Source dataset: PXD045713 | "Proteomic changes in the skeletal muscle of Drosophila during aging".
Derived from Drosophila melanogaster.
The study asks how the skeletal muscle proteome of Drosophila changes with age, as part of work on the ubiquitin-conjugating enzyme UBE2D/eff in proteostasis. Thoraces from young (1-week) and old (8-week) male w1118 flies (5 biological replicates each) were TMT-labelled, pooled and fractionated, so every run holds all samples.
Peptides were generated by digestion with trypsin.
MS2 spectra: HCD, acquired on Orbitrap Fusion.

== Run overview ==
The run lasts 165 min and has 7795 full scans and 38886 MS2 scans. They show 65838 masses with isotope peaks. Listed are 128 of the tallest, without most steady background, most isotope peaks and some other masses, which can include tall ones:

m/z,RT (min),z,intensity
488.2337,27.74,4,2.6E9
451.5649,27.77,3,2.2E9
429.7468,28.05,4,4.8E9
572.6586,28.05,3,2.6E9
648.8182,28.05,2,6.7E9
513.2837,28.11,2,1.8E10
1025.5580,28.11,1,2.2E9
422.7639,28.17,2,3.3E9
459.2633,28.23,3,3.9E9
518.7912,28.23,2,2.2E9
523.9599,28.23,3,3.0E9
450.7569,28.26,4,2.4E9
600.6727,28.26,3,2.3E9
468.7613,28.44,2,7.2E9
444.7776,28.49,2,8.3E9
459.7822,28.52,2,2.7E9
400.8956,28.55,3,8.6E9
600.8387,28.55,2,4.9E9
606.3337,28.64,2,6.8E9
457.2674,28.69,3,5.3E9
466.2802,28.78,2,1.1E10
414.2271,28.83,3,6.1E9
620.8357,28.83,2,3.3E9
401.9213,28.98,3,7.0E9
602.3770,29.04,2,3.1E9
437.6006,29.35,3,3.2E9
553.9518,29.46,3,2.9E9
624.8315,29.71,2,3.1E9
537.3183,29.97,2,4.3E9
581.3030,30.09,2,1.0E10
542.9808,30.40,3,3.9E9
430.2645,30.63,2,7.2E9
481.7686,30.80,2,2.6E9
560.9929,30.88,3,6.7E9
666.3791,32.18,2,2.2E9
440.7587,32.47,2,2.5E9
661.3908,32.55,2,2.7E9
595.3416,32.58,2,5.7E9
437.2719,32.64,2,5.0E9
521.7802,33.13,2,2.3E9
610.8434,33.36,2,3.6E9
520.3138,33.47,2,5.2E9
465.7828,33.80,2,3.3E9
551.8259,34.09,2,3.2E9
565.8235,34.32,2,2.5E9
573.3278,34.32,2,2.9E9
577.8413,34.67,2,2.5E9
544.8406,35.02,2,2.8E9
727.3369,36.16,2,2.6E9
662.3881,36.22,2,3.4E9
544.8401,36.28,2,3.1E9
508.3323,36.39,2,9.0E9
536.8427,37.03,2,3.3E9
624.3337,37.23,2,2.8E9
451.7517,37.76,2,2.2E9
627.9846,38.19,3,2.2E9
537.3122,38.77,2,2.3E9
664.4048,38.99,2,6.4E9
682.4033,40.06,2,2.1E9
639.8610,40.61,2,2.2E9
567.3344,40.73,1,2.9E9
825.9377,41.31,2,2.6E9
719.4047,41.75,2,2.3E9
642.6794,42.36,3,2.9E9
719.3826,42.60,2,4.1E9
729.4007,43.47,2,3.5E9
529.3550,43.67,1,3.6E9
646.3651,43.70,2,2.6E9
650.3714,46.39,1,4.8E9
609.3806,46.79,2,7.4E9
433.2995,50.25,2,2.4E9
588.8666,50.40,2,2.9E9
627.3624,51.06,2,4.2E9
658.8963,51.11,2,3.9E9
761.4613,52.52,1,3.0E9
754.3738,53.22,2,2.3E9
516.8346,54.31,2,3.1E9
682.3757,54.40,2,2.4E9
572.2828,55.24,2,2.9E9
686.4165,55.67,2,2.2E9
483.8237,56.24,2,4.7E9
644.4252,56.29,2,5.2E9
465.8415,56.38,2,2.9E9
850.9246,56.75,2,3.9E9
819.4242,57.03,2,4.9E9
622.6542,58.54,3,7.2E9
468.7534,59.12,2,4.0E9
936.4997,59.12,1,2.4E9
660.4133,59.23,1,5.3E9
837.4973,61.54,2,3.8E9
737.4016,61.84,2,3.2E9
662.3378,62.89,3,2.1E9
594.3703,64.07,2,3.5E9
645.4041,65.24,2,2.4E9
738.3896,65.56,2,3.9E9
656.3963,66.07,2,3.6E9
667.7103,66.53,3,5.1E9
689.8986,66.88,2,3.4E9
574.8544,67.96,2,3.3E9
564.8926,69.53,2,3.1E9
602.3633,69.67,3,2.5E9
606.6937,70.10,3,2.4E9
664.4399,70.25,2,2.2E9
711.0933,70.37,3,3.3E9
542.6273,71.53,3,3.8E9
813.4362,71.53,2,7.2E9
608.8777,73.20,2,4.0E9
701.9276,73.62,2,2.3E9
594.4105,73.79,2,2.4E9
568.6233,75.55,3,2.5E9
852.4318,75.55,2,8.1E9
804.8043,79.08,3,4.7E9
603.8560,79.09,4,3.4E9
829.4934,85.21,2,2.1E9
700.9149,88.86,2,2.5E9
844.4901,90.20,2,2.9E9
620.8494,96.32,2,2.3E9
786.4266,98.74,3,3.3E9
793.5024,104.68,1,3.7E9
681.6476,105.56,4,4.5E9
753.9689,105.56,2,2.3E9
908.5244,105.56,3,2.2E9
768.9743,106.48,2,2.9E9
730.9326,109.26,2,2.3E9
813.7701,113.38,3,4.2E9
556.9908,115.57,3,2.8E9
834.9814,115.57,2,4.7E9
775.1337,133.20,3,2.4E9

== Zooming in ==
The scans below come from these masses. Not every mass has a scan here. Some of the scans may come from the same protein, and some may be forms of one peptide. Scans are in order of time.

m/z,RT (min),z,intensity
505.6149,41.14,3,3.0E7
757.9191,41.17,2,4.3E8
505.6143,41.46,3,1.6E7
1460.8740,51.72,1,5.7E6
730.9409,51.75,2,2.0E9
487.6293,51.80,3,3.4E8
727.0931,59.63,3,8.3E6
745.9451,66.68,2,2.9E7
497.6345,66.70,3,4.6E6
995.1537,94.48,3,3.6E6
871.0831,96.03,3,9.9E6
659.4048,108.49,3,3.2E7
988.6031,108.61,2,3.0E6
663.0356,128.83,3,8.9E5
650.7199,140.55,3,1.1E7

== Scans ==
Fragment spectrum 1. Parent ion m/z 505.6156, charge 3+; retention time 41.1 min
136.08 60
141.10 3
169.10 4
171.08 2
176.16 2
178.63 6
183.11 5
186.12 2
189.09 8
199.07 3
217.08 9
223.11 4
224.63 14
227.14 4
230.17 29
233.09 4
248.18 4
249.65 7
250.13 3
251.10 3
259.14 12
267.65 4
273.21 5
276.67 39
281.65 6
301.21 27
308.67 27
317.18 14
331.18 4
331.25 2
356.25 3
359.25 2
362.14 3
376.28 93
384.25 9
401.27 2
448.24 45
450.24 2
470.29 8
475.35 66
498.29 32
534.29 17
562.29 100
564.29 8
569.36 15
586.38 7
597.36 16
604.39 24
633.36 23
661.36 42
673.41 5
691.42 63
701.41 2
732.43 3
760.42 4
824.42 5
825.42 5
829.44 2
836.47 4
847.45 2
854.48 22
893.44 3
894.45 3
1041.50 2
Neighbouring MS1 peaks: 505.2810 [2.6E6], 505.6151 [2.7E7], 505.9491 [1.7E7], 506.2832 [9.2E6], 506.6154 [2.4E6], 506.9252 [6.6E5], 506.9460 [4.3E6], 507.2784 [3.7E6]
Fragment matches: 376.28 is y1 | 475.35 is y2 | 604.39 is y3 | 691.42 is y4 | 854.48 is y5 | 301.21 is b1 | 448.24 is b2 | 562.29 is b3 | 661.36 is b4 | 824.42 is b5 | 359.25 is y1-NH3 | 586.38 is y3-H2O | 673.41 is y4-H2O | 836.47 is y5-H2O | 384.25 is b2-CH4SO | 498.29 is b3-CH4SO | 597.36 is b4-CH4SO | 760.42 is b5-CH4SO | 847.45 is b6-CH4SO | 893.44 is b6-H2O | 273.21 is a1 | 633.36 is a4 | 189.09 is internal-SE-CO | 199.07 is internal-SE-H2O | 217.08 is internal-SE | 223.11 is internal-YS-CO | 233.09 is internal-YS-H2O | 251.10 is internal-YS | 136.08 is immonium Y | 230.17 is whole tag | 825.42 is b5 M+1 | 894.45 is b6-H2O M+1
Putative IDs: {"[+229.1629]-AM[+15.9949]NVYSEVK[+229.1629]": "99%"}
From: ATP synthase subunit b, mitochondrial (ATPsynB, Q94516)

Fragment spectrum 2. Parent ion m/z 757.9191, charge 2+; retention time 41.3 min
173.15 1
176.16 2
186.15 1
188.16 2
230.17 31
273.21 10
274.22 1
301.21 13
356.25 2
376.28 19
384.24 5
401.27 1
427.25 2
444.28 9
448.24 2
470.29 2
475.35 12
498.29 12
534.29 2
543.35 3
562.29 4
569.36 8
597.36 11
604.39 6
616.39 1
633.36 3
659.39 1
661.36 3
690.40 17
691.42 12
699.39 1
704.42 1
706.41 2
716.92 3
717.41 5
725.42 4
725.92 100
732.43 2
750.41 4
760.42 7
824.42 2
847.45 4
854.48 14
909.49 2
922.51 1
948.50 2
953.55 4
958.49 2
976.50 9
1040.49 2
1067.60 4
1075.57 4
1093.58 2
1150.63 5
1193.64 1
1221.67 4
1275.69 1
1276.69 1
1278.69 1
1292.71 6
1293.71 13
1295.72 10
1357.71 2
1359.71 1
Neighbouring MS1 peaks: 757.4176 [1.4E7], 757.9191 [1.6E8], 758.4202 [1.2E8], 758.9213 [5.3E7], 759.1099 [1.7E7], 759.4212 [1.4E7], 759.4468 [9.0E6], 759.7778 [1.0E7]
Same neutral mass as scan 1, in a different charge state and at about the same time. Shared peaks include scan 1's b3, b4, b5, y1, y2, y3, y4 and y5.
Fragment matches: 376.28 is y1 | 475.35 is y2 | 604.39 is y3 | 691.42 is y4 | 854.48 is y5 | 953.55 is y6 | 1067.60 is y7 | 301.21 is b1 | 448.24 is b2 | 562.29 is b3 | 661.36 is b4 | 824.42 is b5 | 1040.49 is b7 | 1150.63 is y8-CH4SO | 384.24 is b2-CH4SO | 498.29 is b3-CH4SO | 597.36 is b4-CH4SO | 760.42 is b5-CH4SO | 847.45 is b6-CH4SO | 976.50 is b7-CH4SO | 1075.57 is b8-CH4SO | 273.21 is a1 | 633.36 is a4 | 725.92 is p-CH4SO++ | 230.17 is whole tag
Putative IDs: {"[+229.1629]-AM[+15.9949]NVYSEVK[+229.1629]": "99%"}
From: ATP synthase subunit b, mitochondrial (ATPsynB, Q94516)

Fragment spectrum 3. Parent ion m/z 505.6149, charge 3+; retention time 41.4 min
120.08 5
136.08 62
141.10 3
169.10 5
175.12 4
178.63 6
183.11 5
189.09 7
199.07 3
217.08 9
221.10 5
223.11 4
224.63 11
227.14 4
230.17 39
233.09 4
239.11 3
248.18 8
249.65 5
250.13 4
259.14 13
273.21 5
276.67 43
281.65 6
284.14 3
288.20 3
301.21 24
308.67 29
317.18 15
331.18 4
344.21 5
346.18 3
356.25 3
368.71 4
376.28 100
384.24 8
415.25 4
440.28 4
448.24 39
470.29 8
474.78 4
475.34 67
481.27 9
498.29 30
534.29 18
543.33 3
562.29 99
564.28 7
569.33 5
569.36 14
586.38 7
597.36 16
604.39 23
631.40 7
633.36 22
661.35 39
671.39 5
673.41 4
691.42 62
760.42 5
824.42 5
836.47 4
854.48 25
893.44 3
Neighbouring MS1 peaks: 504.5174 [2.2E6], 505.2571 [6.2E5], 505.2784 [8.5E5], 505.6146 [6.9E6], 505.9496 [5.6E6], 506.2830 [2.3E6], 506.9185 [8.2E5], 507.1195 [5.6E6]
Same neutral mass as scan 2, in a different charge state and at about the same time. Shared peaks include that scan's b3, b4, b5, y1, y2, y3, y4 and y5.
Fragment matches: 376.28 is y1 | 475.34 is y2 | 604.39 is y3 | 691.42 is y4 | 854.48 is y5 | 301.21 is b1 | 448.24 is b2 | 562.29 is b3 | 661.35 is b4 | 824.42 is b5 | 586.38 is y3-H2O | 673.41 is y4-H2O | 836.47 is y5-H2O | 384.24 is b2-CH4SO | 498.29 is b3-CH4SO | 597.36 is b4-CH4SO | 760.42 is b5-CH4SO | 893.44 is b6-H2O | 273.21 is a1 | 633.36 is a4 | 189.09 is internal-SE-CO | 199.07 is internal-SE-H2O | 217.08 is internal-SE | 136.08 is immonium Y | 230.17 is whole tag
Putative IDs: {"[+229.1629]-AM[+15.9949]NVYSEVK[+229.1629]": "99%"}
From: ATP synthase subunit b, mitochondrial (ATPsynB, Q94516)

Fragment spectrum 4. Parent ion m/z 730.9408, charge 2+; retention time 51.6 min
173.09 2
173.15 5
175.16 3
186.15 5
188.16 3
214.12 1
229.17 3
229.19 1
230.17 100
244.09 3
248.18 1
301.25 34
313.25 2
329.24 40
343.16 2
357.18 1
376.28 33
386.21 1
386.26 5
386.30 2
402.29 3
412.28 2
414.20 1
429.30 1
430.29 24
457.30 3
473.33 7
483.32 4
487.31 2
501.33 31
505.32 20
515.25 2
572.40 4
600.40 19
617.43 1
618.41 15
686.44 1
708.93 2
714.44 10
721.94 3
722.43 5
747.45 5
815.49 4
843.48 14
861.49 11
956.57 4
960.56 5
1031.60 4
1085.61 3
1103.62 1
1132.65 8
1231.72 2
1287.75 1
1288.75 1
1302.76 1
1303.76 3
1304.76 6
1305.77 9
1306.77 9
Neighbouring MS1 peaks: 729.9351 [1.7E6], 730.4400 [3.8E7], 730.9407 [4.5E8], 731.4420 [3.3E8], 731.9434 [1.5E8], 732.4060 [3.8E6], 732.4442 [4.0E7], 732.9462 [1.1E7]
Fragment matches: 376.28 is y1 | 505.32 is y2 | 618.41 is y3 | 747.45 is y4 | 1031.60 is y7 | 1132.65 is y8 | 329.24 is b1 | 430.29 is b2 | 714.44 is b5 | 843.48 is b6 | 956.57 is b7 | 1085.61 is b8 | 487.31 is y2-H2O | 600.40 is y3-H2O | 412.28 is b2-H2O | 301.25 is a1 | 402.29 is a2 | 686.44 is a5 | 815.49 is a6 | 721.94 is p-H2O++ | 722.43 is p-NH3++ | 386.21 is internal-TLNG | 414.20 is internal-LNGE | 230.17 is whole tag
Putative IDs: {"[+229.1629]-VTLNGELEK[+229.1629]": "75%", "[+229.1629]-VTLGNELEK[+229.1629]": "20%"}
The peaks leave doubt about the order of one residue pair.
From: SMC2 (glu, B1PGD2), if the peptide is right

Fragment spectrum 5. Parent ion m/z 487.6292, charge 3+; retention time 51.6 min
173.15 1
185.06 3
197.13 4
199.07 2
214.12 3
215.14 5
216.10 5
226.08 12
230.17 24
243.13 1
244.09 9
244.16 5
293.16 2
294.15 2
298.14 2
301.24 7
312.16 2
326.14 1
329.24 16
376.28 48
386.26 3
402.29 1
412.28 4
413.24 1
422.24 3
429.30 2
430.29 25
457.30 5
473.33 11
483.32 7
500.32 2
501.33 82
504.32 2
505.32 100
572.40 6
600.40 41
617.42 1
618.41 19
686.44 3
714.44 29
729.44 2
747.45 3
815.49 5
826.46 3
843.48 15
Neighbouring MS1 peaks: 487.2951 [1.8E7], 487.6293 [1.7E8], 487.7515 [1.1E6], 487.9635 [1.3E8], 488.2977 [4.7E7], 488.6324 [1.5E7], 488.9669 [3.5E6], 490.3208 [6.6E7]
Fragment matches: 376.28 is y1 | 505.32 is y2 | 618.41 is y3 | 747.45 is y4 | 329.24 is b1 | 430.29 is b2 | 714.44 is b5 | 843.48 is b6 | 244.16 is y2-H2O++ | 600.40 is y3-H2O | 729.44 is y4-H2O | 412.28 is b2-H2O | 826.46 is b6-NH3 | 301.24 is a1 | 402.29 is a2 | 686.44 is a5 | 815.49 is a6 | 197.13 is internal-TL-H2O | 215.14 is internal-TL | 243.13 is internal-EL | 230.17 is whole tag
Putative IDs: {"[+229.1629]-VTLNGELEK[+229.1629]": "95%"}
From: SMC2 (glu, B1PGD2)

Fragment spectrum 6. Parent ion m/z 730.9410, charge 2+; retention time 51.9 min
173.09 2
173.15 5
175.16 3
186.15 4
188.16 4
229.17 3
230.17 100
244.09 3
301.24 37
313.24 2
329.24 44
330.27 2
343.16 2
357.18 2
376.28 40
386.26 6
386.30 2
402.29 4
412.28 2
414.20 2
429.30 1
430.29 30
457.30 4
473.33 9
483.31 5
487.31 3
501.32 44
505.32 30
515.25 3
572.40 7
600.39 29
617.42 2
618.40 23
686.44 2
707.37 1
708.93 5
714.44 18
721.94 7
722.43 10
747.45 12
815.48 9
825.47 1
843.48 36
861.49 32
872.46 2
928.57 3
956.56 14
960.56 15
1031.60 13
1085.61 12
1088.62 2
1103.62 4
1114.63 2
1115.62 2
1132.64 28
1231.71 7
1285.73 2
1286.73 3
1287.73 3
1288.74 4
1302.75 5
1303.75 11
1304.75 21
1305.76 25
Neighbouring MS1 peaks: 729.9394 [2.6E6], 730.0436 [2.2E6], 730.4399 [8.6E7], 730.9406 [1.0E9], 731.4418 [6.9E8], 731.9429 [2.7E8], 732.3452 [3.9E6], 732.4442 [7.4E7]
Same neutral mass as scan 5, in a different charge state and at about the same time. The peaks in common include scan 5's b1, b2, b5, b6, y1, y2, y3 and y4.
Fragment matches: 376.28 is y1 | 505.32 is y2 | 618.40 is y3 | 747.45 is y4 | 1031.60 is y7 | 1132.64 is y8 | 329.24 is b1 | 430.29 is b2 | 714.44 is b5 | 843.48 is b6 | 956.56 is b7 | 1085.61 is b8 | 487.31 is y2-H2O | 600.39 is y3-H2O | 1114.63 is y8-H2O | 1115.62 is y8-NH3 | 412.28 is b2-H2O | 825.47 is b6-H2O | 301.24 is a1 | 402.29 is a2 | 686.44 is a5 | 815.48 is a6 | 928.57 is a7 | 721.94 is p-H2O++ | 722.43 is p-NH3++ | 414.20 is internal-LNGE | 230.17 is whole tag
Putative IDs: {"[+229.1629]-VTLNGELEK[+229.1629]": "75%", "[+229.1629]-VTLGNELEK[+229.1629]": "25%"}
The peaks leave doubt about the order of one residue pair.
From: SMC2 (glu, B1PGD2), if the peptide is right

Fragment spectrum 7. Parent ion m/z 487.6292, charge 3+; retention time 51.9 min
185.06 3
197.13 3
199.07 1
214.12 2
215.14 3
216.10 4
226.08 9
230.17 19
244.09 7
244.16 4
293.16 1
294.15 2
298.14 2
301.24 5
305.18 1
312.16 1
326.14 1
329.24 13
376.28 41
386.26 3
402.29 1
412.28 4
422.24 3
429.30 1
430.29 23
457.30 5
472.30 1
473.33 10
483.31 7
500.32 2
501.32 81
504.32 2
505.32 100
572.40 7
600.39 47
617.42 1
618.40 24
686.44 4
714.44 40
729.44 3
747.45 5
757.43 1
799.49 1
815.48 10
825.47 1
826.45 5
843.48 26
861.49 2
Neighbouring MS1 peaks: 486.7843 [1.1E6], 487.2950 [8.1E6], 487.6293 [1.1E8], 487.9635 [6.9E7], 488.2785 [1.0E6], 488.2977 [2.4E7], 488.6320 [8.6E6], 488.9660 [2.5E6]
The same precursor as scan 5 and at about the same time. Shared peaks include that scan's b1, b2, b5, b6, y1, y2, y3 and y4.
Fragment matches: 376.28 is y1 | 505.32 is y2 | 618.40 is y3 | 747.45 is y4 | 329.24 is b1 | 430.29 is b2 | 714.44 is b5 | 843.48 is b6 | 244.16 is y2-H2O++ | 600.39 is y3-H2O | 729.44 is y4-H2O | 412.28 is b2-H2O | 825.47 is b6-H2O | 826.45 is b6-NH3 | 301.24 is a1 | 402.29 is a2 | 686.44 is a5 | 815.48 is a6 | 197.13 is internal-TL-H2O | 215.14 is internal-TL | 230.17 is whole tag
Putative IDs: {"[+229.1629]-VTLNGELEK[+229.1629]": "80%", "[+229.1629]-VTLGNELEK[+229.1629]": "15%"}
The peaks leave doubt about the order of one residue pair.
From: SMC2 (glu, B1PGD2), if the peptide is right

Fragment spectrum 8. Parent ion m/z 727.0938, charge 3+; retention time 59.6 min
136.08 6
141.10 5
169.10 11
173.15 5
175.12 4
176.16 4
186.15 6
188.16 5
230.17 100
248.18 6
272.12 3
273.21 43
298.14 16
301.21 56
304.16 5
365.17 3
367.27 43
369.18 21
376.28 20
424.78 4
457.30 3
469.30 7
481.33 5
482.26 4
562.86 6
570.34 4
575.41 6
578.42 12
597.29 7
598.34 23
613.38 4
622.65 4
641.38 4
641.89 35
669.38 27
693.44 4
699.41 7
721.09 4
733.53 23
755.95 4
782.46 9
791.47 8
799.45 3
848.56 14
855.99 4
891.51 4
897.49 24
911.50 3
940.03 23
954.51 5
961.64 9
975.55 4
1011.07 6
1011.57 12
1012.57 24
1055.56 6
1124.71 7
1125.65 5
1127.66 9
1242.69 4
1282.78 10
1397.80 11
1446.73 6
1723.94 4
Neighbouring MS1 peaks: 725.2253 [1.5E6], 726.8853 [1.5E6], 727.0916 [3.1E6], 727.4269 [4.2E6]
Fragment matches: 376.28 is y1 | 733.53 is y2 | 367.27 is y2++ | 848.56 is y3 | 424.78 is y3++ | 961.64 is y4 | 481.33 is y4++ | 1124.71 is y5 | 562.86 is y5++ | 613.38 is y6++ | 1282.78 is y7 | 641.89 is y7++ | 1397.80 is y8 | 699.41 is y8++ | 755.95 is y9++ | 791.47 is y10++ | 855.99 is y11++ | 891.51 is y12++ | 940.03 is y13++ | 301.21 is b1 | 469.30 is b3 | 598.34 is b4 | 669.38 is b5 | 782.46 is b6 | 897.49 is b7 | 954.51 is b8 | 1055.56 is b9 | 1446.73 is b12 | 273.21 is a1 | 570.34 is a4 | 641.38 is a5 | 721.09 is p-H2O+++ | 141.10 is internal-PA-CO | 169.10 is internal-PA | 272.12 is internal-AEA | 298.14 is internal-PAE | 369.18 is internal-PAEA | 482.26 is internal-PAEAI | 597.29 is internal-PAEAID | 136.08 is immonium Y | 230.17 is whole tag
Putative IDs: {"[+229.1629]-APAEAIDGTYIDK[+229.1629]K[+229.1629]": "99%"}
From: Small ribosomal subunit protein uS17 (RpS11-RB, C4JD65)

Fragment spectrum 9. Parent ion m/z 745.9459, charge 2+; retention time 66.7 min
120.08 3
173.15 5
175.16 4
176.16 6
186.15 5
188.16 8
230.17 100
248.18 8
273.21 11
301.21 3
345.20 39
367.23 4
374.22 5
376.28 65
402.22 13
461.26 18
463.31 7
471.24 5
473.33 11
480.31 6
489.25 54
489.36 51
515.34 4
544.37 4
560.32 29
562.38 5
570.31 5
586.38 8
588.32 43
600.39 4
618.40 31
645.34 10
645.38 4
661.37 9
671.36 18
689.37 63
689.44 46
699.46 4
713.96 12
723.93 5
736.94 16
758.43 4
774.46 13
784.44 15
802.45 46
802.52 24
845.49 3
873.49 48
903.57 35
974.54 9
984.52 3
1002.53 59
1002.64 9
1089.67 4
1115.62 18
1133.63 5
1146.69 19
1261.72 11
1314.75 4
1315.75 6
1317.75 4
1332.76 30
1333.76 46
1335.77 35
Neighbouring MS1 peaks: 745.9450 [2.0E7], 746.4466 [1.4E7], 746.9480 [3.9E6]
Fragment matches: 376.28 is y1 | 489.36 is y2 | 618.40 is y3 | 689.44 is y4 | 802.52 is y5 | 903.57 is y6 | 1002.64 is y7 | 1089.67 is y8 | 1146.69 is y9 | 345.20 is b1 | 402.22 is b2 | 489.25 is b3 | 588.32 is b4 | 689.37 is b5 | 802.45 is b6 | 873.49 is b7 | 1002.53 is b8 | 1115.62 is b9 | 600.39 is y3-H2O | 471.24 is b3-H2O | 570.31 is b4-H2O | 671.36 is b5-H2O | 784.44 is b6-H2O | 984.52 is b8-H2O | 374.22 is a2 | 461.26 is a3 | 560.32 is a4 | 661.37 is a5 | 774.46 is a6 | 845.49 is a7 | 974.54 is a8 | 736.94 is p-H2O++ | 230.17 is whole tag
Putative IDs: {"[+229.1629]-DGSVTLAELK[+229.1629]": "99%"}
From: Reticulocalbin-3 (scf, Q9W0H8)

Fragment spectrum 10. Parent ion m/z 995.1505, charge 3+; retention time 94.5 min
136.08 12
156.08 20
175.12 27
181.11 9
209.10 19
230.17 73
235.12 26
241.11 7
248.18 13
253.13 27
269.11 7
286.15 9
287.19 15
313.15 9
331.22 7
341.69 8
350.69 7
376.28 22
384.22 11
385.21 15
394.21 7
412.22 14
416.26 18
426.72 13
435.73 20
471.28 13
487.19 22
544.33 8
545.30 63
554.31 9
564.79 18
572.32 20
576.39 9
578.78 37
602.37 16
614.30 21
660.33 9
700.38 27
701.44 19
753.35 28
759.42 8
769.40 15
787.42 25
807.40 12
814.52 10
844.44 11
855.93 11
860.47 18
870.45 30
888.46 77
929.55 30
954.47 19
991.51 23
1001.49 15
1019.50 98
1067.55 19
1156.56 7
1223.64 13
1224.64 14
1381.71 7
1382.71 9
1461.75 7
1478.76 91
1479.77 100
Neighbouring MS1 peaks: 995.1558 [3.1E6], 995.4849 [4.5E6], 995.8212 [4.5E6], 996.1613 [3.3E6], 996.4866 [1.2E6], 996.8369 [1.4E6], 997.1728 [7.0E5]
Fragment matches: 175.12 is y1 | 416.26 is y3 | 545.30 is y4 | 660.33 is y5 | 807.40 is y6 | 954.47 is y7 | 1067.55 is y8 | 1223.64 is y10 | 1381.71 is y12 | 1478.76 is y13 | 287.19 is b1 | 471.28 is b3 | 572.32 is b4 | 700.38 is b5 | 787.42 is b6 | 888.46 is b7 | 1019.50 is b8 | 1156.56 is b9 | 578.78 is b9++ | 614.30 is b10++ | 753.35 is b12++ | 286.15 is y2-NH3 | 554.31 is b4-H2O | 769.40 is b6-H2O | 870.45 is b7-H2O | 1001.49 is b8-H2O | 544.33 is a4 | 759.42 is a6 | 860.47 is a7 | 991.51 is a8 | 181.11 is internal-HA-CO | 209.10 is internal-HA | 241.11 is internal-MH-CO | 269.11 is internal-MH | 313.15 is internal-PGTG | 412.22 is internal-PGTGV | 487.19 is internal-HAYD | 136.08 is immonium Y | 230.17 is whole tag | 1224.64 is y10 M+1 | 1382.71 is y12 M+1 | 1479.77 is y13 M+1
Putative IDs: {"[+229.1629]-GPSTQSTMHAYDPGTGVIFFDEIQR": "99%"}
From: L-dopachrome tautomerase yellow-f2 (yellow-f2, Q9VG08)

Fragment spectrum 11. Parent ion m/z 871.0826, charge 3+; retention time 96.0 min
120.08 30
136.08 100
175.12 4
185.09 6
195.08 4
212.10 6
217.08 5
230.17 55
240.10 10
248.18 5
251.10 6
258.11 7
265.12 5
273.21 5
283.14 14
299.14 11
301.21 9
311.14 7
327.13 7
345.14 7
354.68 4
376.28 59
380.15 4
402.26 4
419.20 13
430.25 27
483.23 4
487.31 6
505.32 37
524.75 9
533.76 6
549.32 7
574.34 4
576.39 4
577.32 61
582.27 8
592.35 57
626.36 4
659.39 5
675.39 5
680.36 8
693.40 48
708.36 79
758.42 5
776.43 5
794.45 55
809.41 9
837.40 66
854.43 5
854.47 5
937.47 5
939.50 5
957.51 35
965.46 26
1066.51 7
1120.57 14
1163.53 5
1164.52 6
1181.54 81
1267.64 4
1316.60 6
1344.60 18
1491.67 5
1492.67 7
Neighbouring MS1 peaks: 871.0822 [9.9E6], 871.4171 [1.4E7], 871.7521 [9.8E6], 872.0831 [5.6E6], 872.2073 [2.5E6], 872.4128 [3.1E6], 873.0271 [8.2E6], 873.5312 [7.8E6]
Fragment matches: 376.28 is y1 | 505.32 is y2 | 592.35 is y3 | 693.40 is y4 | 794.45 is y5 | 957.51 is y6 | 1120.57 is y7 | 1267.64 is y8 | 301.21 is b1 | 430.25 is b2 | 577.32 is b3 | 708.36 is b4 | 837.40 is b5 | 965.46 is b6 | 1066.51 is b7 | 1181.54 is b8 | 1344.60 is b9 | 1491.67 is b10 | 487.31 is y2-H2O | 574.34 is y3-H2O | 675.39 is y4-H2O | 776.43 is y5-H2O | 939.50 is y6-H2O | 1163.53 is b8-H2O | 273.21 is a1 | 402.26 is a2 | 549.32 is a3 | 680.36 is a4 | 809.41 is a5 | 937.47 is a6 | 1316.60 is a9 | 217.08 is internal-TD | 240.10 is internal-EQ-H2O | 258.11 is internal-EQ | 265.12 is internal-YT | 283.14 is internal-YF-CO | 311.14 is internal-YF | 327.13 is internal-QTD-H2O | 345.14 is internal-QTD | 380.15 is internal-TDY | 120.08 is immonium F | 136.08 is immonium Y | 230.17 is whole tag | 1164.52 is b8-H2O M+1 | 1492.67 is b10 M+1
Putative IDs: {"[+229.1629]-AEFMEQTDYFYYTTSEK[+229.1629]": "99%"}
From: Serine protease inhibitor 27A (Spn27A, Q9V3N1)

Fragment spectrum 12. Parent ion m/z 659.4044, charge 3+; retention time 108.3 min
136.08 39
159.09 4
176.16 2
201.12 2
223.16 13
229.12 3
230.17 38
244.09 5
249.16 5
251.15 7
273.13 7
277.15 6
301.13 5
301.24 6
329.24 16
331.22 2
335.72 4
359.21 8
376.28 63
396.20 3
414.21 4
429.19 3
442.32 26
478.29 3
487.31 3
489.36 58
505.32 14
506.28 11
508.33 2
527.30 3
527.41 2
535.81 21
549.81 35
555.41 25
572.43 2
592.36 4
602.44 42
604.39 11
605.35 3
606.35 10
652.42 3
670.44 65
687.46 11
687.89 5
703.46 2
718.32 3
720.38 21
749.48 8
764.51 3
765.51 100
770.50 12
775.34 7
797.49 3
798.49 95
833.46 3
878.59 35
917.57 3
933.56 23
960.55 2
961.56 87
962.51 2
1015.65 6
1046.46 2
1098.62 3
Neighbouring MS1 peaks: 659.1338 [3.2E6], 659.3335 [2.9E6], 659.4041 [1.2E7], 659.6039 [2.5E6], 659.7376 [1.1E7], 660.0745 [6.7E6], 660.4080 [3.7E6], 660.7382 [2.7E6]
Fragment matches: 376.28 is y1 | 489.36 is y2 | 602.44 is y3 | 765.51 is y4 | 878.59 is y5 | 1015.65 is y6 | 508.33 is y6++ | 329.24 is b1 | 442.32 is b2 | 555.41 is b3 | 670.44 is b4 | 798.49 is b5 | 961.56 is b6 | 1098.62 is b7 | 549.81 is b7++ | 606.35 is b8++ | 687.89 is b9++ | 652.42 is b4-H2O | 301.24 is a1 | 527.41 is a3 | 770.50 is a5 | 933.56 is a6 | 201.12 is internal-ID-CO | 223.16 is internal-HI-CO | 229.12 is internal-ID | 244.09 is internal-DQ | 249.16 is internal-IY-CO | 251.15 is internal-HI | 273.13 is internal-YH-CO | 277.15 is internal-IY | 301.13 is internal-YH | 414.21 is internal-YHI | 429.19 is internal-QYH | 527.30 is internal-HIYL | 136.08 is immonium Y | 230.17 is whole tag
Putative IDs: {"[+229.1629]-VLIDQYHIYLLK[+229.1629]": "99%"}
From: Aspartate aminotransferase, cytoplasmic (Got1, Q8IHB4)

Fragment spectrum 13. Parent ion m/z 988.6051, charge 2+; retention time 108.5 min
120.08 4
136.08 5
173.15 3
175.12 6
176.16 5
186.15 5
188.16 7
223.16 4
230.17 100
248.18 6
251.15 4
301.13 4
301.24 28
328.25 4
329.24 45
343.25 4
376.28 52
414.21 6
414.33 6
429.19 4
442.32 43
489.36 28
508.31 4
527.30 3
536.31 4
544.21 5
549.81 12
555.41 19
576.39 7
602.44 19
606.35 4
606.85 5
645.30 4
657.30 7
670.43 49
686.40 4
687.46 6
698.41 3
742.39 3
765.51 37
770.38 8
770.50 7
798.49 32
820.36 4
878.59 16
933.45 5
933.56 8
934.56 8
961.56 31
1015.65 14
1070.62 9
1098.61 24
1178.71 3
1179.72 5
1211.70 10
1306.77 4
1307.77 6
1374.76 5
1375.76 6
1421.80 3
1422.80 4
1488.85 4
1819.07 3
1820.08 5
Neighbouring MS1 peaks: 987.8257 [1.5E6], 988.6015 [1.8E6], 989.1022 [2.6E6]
The same neutral mass as scan 12, in a different charge state and at about the same time. Shared peaks include that scan's b7++, b8++, y1, y2, y3, y4, y5 and y6.
Fragment matches: 376.28 is y1 | 489.36 is y2 | 602.44 is y3 | 765.51 is y4 | 878.59 is y5 | 1015.65 is y6 | 1178.71 is y7 | 1306.77 is y8 | 1421.80 is y9 | 329.24 is b1 | 442.32 is b2 | 555.41 is b3 | 670.43 is b4 | 798.49 is b5 | 961.56 is b6 | 1098.61 is b7 | 549.81 is b7++ | 1211.70 is b8 | 606.35 is b8++ | 1374.76 is b9 | 301.24 is a1 | 414.33 is a2 | 770.50 is a5 | 933.56 is a6 | 1070.62 is a7 | 223.16 is internal-HI-CO | 251.15 is internal-HI | 301.13 is internal-YH | 414.21 is internal-YHI | 429.19 is internal-QYH | 527.30 is internal-HIYL | 544.21 is internal-DQYH | 136.08 is immonium Y | 230.17 is whole tag | 606.85 is b8++ M+1 | 934.56 is a6 M+1 | 1307.77 is y8 M+1 | 1375.76 is b9 M+1 | 1422.80 is y9 M+1
Putative IDs: {"[+229.1629]-VLIDQYHIYLLK[+229.1629]": "99%"}
From: Aspartate aminotransferase, cytoplasmic (Got1, Q8IHB4)

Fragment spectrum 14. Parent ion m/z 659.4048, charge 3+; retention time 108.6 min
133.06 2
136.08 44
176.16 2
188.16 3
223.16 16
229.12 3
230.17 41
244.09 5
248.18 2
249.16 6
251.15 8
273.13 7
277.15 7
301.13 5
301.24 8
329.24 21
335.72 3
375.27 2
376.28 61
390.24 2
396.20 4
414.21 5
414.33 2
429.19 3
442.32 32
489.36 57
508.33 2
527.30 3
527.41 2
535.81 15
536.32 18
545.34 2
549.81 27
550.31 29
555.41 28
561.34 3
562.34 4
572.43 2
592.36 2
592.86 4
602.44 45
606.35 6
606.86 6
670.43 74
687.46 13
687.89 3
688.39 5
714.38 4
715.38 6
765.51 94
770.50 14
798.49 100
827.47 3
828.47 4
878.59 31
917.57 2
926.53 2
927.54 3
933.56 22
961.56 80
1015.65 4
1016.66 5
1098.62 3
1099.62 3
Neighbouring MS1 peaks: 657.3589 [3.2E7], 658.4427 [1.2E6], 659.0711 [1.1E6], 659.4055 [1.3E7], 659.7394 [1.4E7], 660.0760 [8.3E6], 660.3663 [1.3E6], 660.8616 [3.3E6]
Same precursor as scan 12 and at about the same time. Recurring here: that scan's b9++, y1, y2, y3, y4, y5, y6 and y6++.
Fragment matches: 376.28 is y1 | 489.36 is y2 | 602.44 is y3 | 765.51 is y4 | 878.59 is y5 | 1015.65 is y6 | 508.33 is y6++ | 329.24 is b1 | 442.32 is b2 | 555.41 is b3 | 670.43 is b4 | 798.49 is b5 | 961.56 is b6 | 1098.62 is b7 | 549.81 is b7++ | 606.35 is b8++ | 687.89 is b9++ | 301.24 is a1 | 414.33 is a2 | 527.41 is a3 | 770.50 is a5 | 933.56 is a6 | 223.16 is internal-HI-CO | 229.12 is internal-ID | 244.09 is internal-DQ | 249.16 is internal-IY-CO | 251.15 is internal-HI | 273.13 is internal-YH-CO | 277.15 is internal-IY | 301.13 is internal-YH | 390.24 is internal-IYL | 414.21 is internal-YHI | 429.19 is internal-QYH | 527.30 is internal-HIYL | 136.08 is immonium Y | 230.17 is whole tag | 550.31 is b7++ M+1 | 606.86 is b8++ M+1 | 1016.66 is y6 M+1 | 1099.62 is b7 M+1
Putative IDs: {"[+229.1629]-VLIDQYHIYLLK[+229.1629]": "99%"}
From: Aspartate aminotransferase, cytoplasmic (Got1, Q8IHB4)

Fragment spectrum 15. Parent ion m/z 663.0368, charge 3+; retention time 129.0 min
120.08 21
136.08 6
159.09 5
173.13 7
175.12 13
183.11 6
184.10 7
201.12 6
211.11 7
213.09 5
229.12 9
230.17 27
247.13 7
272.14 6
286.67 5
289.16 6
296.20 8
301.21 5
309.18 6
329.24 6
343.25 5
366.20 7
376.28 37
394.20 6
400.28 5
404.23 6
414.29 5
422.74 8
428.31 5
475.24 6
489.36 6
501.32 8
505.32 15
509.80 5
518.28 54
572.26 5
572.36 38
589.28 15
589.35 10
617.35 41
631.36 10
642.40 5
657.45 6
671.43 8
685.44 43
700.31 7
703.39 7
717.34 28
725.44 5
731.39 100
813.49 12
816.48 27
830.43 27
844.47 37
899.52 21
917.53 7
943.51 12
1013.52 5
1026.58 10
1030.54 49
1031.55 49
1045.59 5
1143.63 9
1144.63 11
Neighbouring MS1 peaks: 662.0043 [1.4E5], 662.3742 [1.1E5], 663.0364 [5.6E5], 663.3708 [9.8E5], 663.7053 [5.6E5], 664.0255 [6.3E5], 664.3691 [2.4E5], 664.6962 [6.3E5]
Fragment matches: 175.12 is y1 | 289.16 is y2 | 475.24 is y3 | 589.28 is y4 | 717.34 is y5 | 830.43 is y6 | 943.51 is y7 | 1030.54 is y8 | 1143.63 is y9 | 404.23 is b2 | 518.28 is b3 | 617.35 is b4 | 731.39 is b5 | 844.47 is b6 | 272.14 is y2-NH3 | 572.26 is y4-NH3 | 700.31 is y5-NH3 | 1013.52 is y8-NH3 | 1026.58 is b8-H2O | 589.35 is a4 | 703.39 is a5 | 816.48 is a6 | 173.13 is internal-IS-CO | 183.11 is internal-IS-H2O | 201.12 is internal-IS | 159.09 is immonium W | 230.17 is whole tag | 1031.55 is y8 M+1 | 1144.63 is y9 M+1
Putative IDs: {"[+229.1629]-SSNVNLISLIQNWNR": "99%"}
From: PAN2-PAN3 deadenylation complex catalytic subunit PAN2 (PAN2, A1Z7K9)

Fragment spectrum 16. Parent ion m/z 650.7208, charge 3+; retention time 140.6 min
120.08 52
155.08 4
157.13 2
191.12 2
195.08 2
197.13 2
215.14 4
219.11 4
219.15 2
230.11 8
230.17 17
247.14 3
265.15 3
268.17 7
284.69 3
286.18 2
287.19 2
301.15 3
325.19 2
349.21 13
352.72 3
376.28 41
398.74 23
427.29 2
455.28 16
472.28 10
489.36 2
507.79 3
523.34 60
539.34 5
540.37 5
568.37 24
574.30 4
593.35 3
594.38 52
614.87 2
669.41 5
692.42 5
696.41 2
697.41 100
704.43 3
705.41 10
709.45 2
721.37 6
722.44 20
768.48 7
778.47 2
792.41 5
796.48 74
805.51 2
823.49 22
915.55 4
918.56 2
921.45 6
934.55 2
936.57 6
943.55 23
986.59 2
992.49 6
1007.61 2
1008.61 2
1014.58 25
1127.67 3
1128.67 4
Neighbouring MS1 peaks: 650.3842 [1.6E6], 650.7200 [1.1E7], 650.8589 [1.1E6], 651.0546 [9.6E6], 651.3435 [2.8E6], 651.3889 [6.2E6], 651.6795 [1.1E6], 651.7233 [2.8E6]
Fragment matches: 376.28 is y1 | 523.34 is y2 | 594.38 is y3 | 722.44 is y4 | 823.49 is y5 | 936.57 is y6 | 1007.61 is y7 | 287.19 is b1 | 455.28 is b3 | 568.37 is b4 | 697.41 is b5 | 796.48 is b6 | 943.55 is b7 | 1014.58 is b8 | 1127.67 is b9 | 704.43 is y4-H2O | 705.41 is y4-NH3 | 918.56 is y6-H2O | 778.47 is b6-H2O | 427.29 is a3 | 540.37 is a4 | 669.41 is a5 | 768.48 is a6 | 915.55 is a7 | 986.59 is a8 | 191.12 is internal-FA-CO | 197.13 is internal-LT-H2O | 215.14 is internal-LT | 219.11 is internal-FA | 219.15 is internal-VF-CO | 230.11 is internal-TQ | 247.14 is internal-VF | 268.17 is internal-ALT-H2O | 286.18 is internal-ALT | 301.15 is internal-TQA | 120.08 is immonium F | 230.17 is whole tag | 1008.61 is y7 M+1 | 1128.67 is b9 M+1
Putative IDs: {"[+229.1629]-GPAIEVFALTQAFK[+229.1629]": "99%"}
From: Aspartate aminotransferase, cytoplasmic (Got1, Q8IHB4)

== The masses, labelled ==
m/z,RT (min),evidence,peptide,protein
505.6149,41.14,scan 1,[+229.1629]-AM[+15.9949]NVYSEVK[+229.1629],ATPsynB
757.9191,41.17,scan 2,[+229.1629]-AM[+15.9949]NVYSEVK[+229.1629],ATPsynB
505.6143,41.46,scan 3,[+229.1629]-AM[+15.9949]NVYSEVK[+229.1629],ATPsynB
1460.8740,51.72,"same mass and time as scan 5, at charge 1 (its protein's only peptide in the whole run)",[+229.1629]-VTLNGELEK[+229.1629],glu (rests on one peptide)
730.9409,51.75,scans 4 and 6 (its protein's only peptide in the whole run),[+229.1629]-VTLNGELEK[+229.1629] (uncertain),"glu, if the peptide is right (rests on one peptide)"
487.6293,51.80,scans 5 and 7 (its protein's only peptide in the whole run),[+229.1629]-VTLNGELEK[+229.1629],glu (rests on one peptide)
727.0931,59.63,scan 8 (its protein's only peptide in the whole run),[+229.1629]-APAEAIDGTYIDK[+229.1629]K[+229.1629],RpS11-RB (rests on one peptide)
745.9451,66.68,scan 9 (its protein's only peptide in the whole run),[+229.1629]-DGSVTLAELK[+229.1629],scf (rests on one peptide)
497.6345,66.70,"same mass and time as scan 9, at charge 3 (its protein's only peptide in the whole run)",[+229.1629]-DGSVTLAELK[+229.1629],scf (rests on one peptide)
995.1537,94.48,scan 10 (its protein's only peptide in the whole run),[+229.1629]-GPSTQSTMHAYDPGTGVIFFDEIQR,yellow-f2 (rests on one peptide)
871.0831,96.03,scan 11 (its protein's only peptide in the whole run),[+229.1629]-AEFMEQTDYFYYTTSEK[+229.1629],Spn27A (rests on one peptide)
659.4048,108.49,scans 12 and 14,[+229.1629]-VLIDQYHIYLLK[+229.1629],Got1
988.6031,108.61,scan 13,[+229.1629]-VLIDQYHIYLLK[+229.1629],Got1
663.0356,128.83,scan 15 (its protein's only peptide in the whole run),[+229.1629]-SSNVNLISLIQNWNR,PAN2 (rests on one peptide)
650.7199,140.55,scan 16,[+229.1629]-GPAIEVFALTQAFK[+229.1629],Got1

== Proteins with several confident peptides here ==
- Scans 12, 13, 14 and 16: 2 peptides of Aspartate aminotransferase, cytoplasmic (Got1, Q8IHB4). These scans cover residues 42-55 and 397-408 of its 448 residues.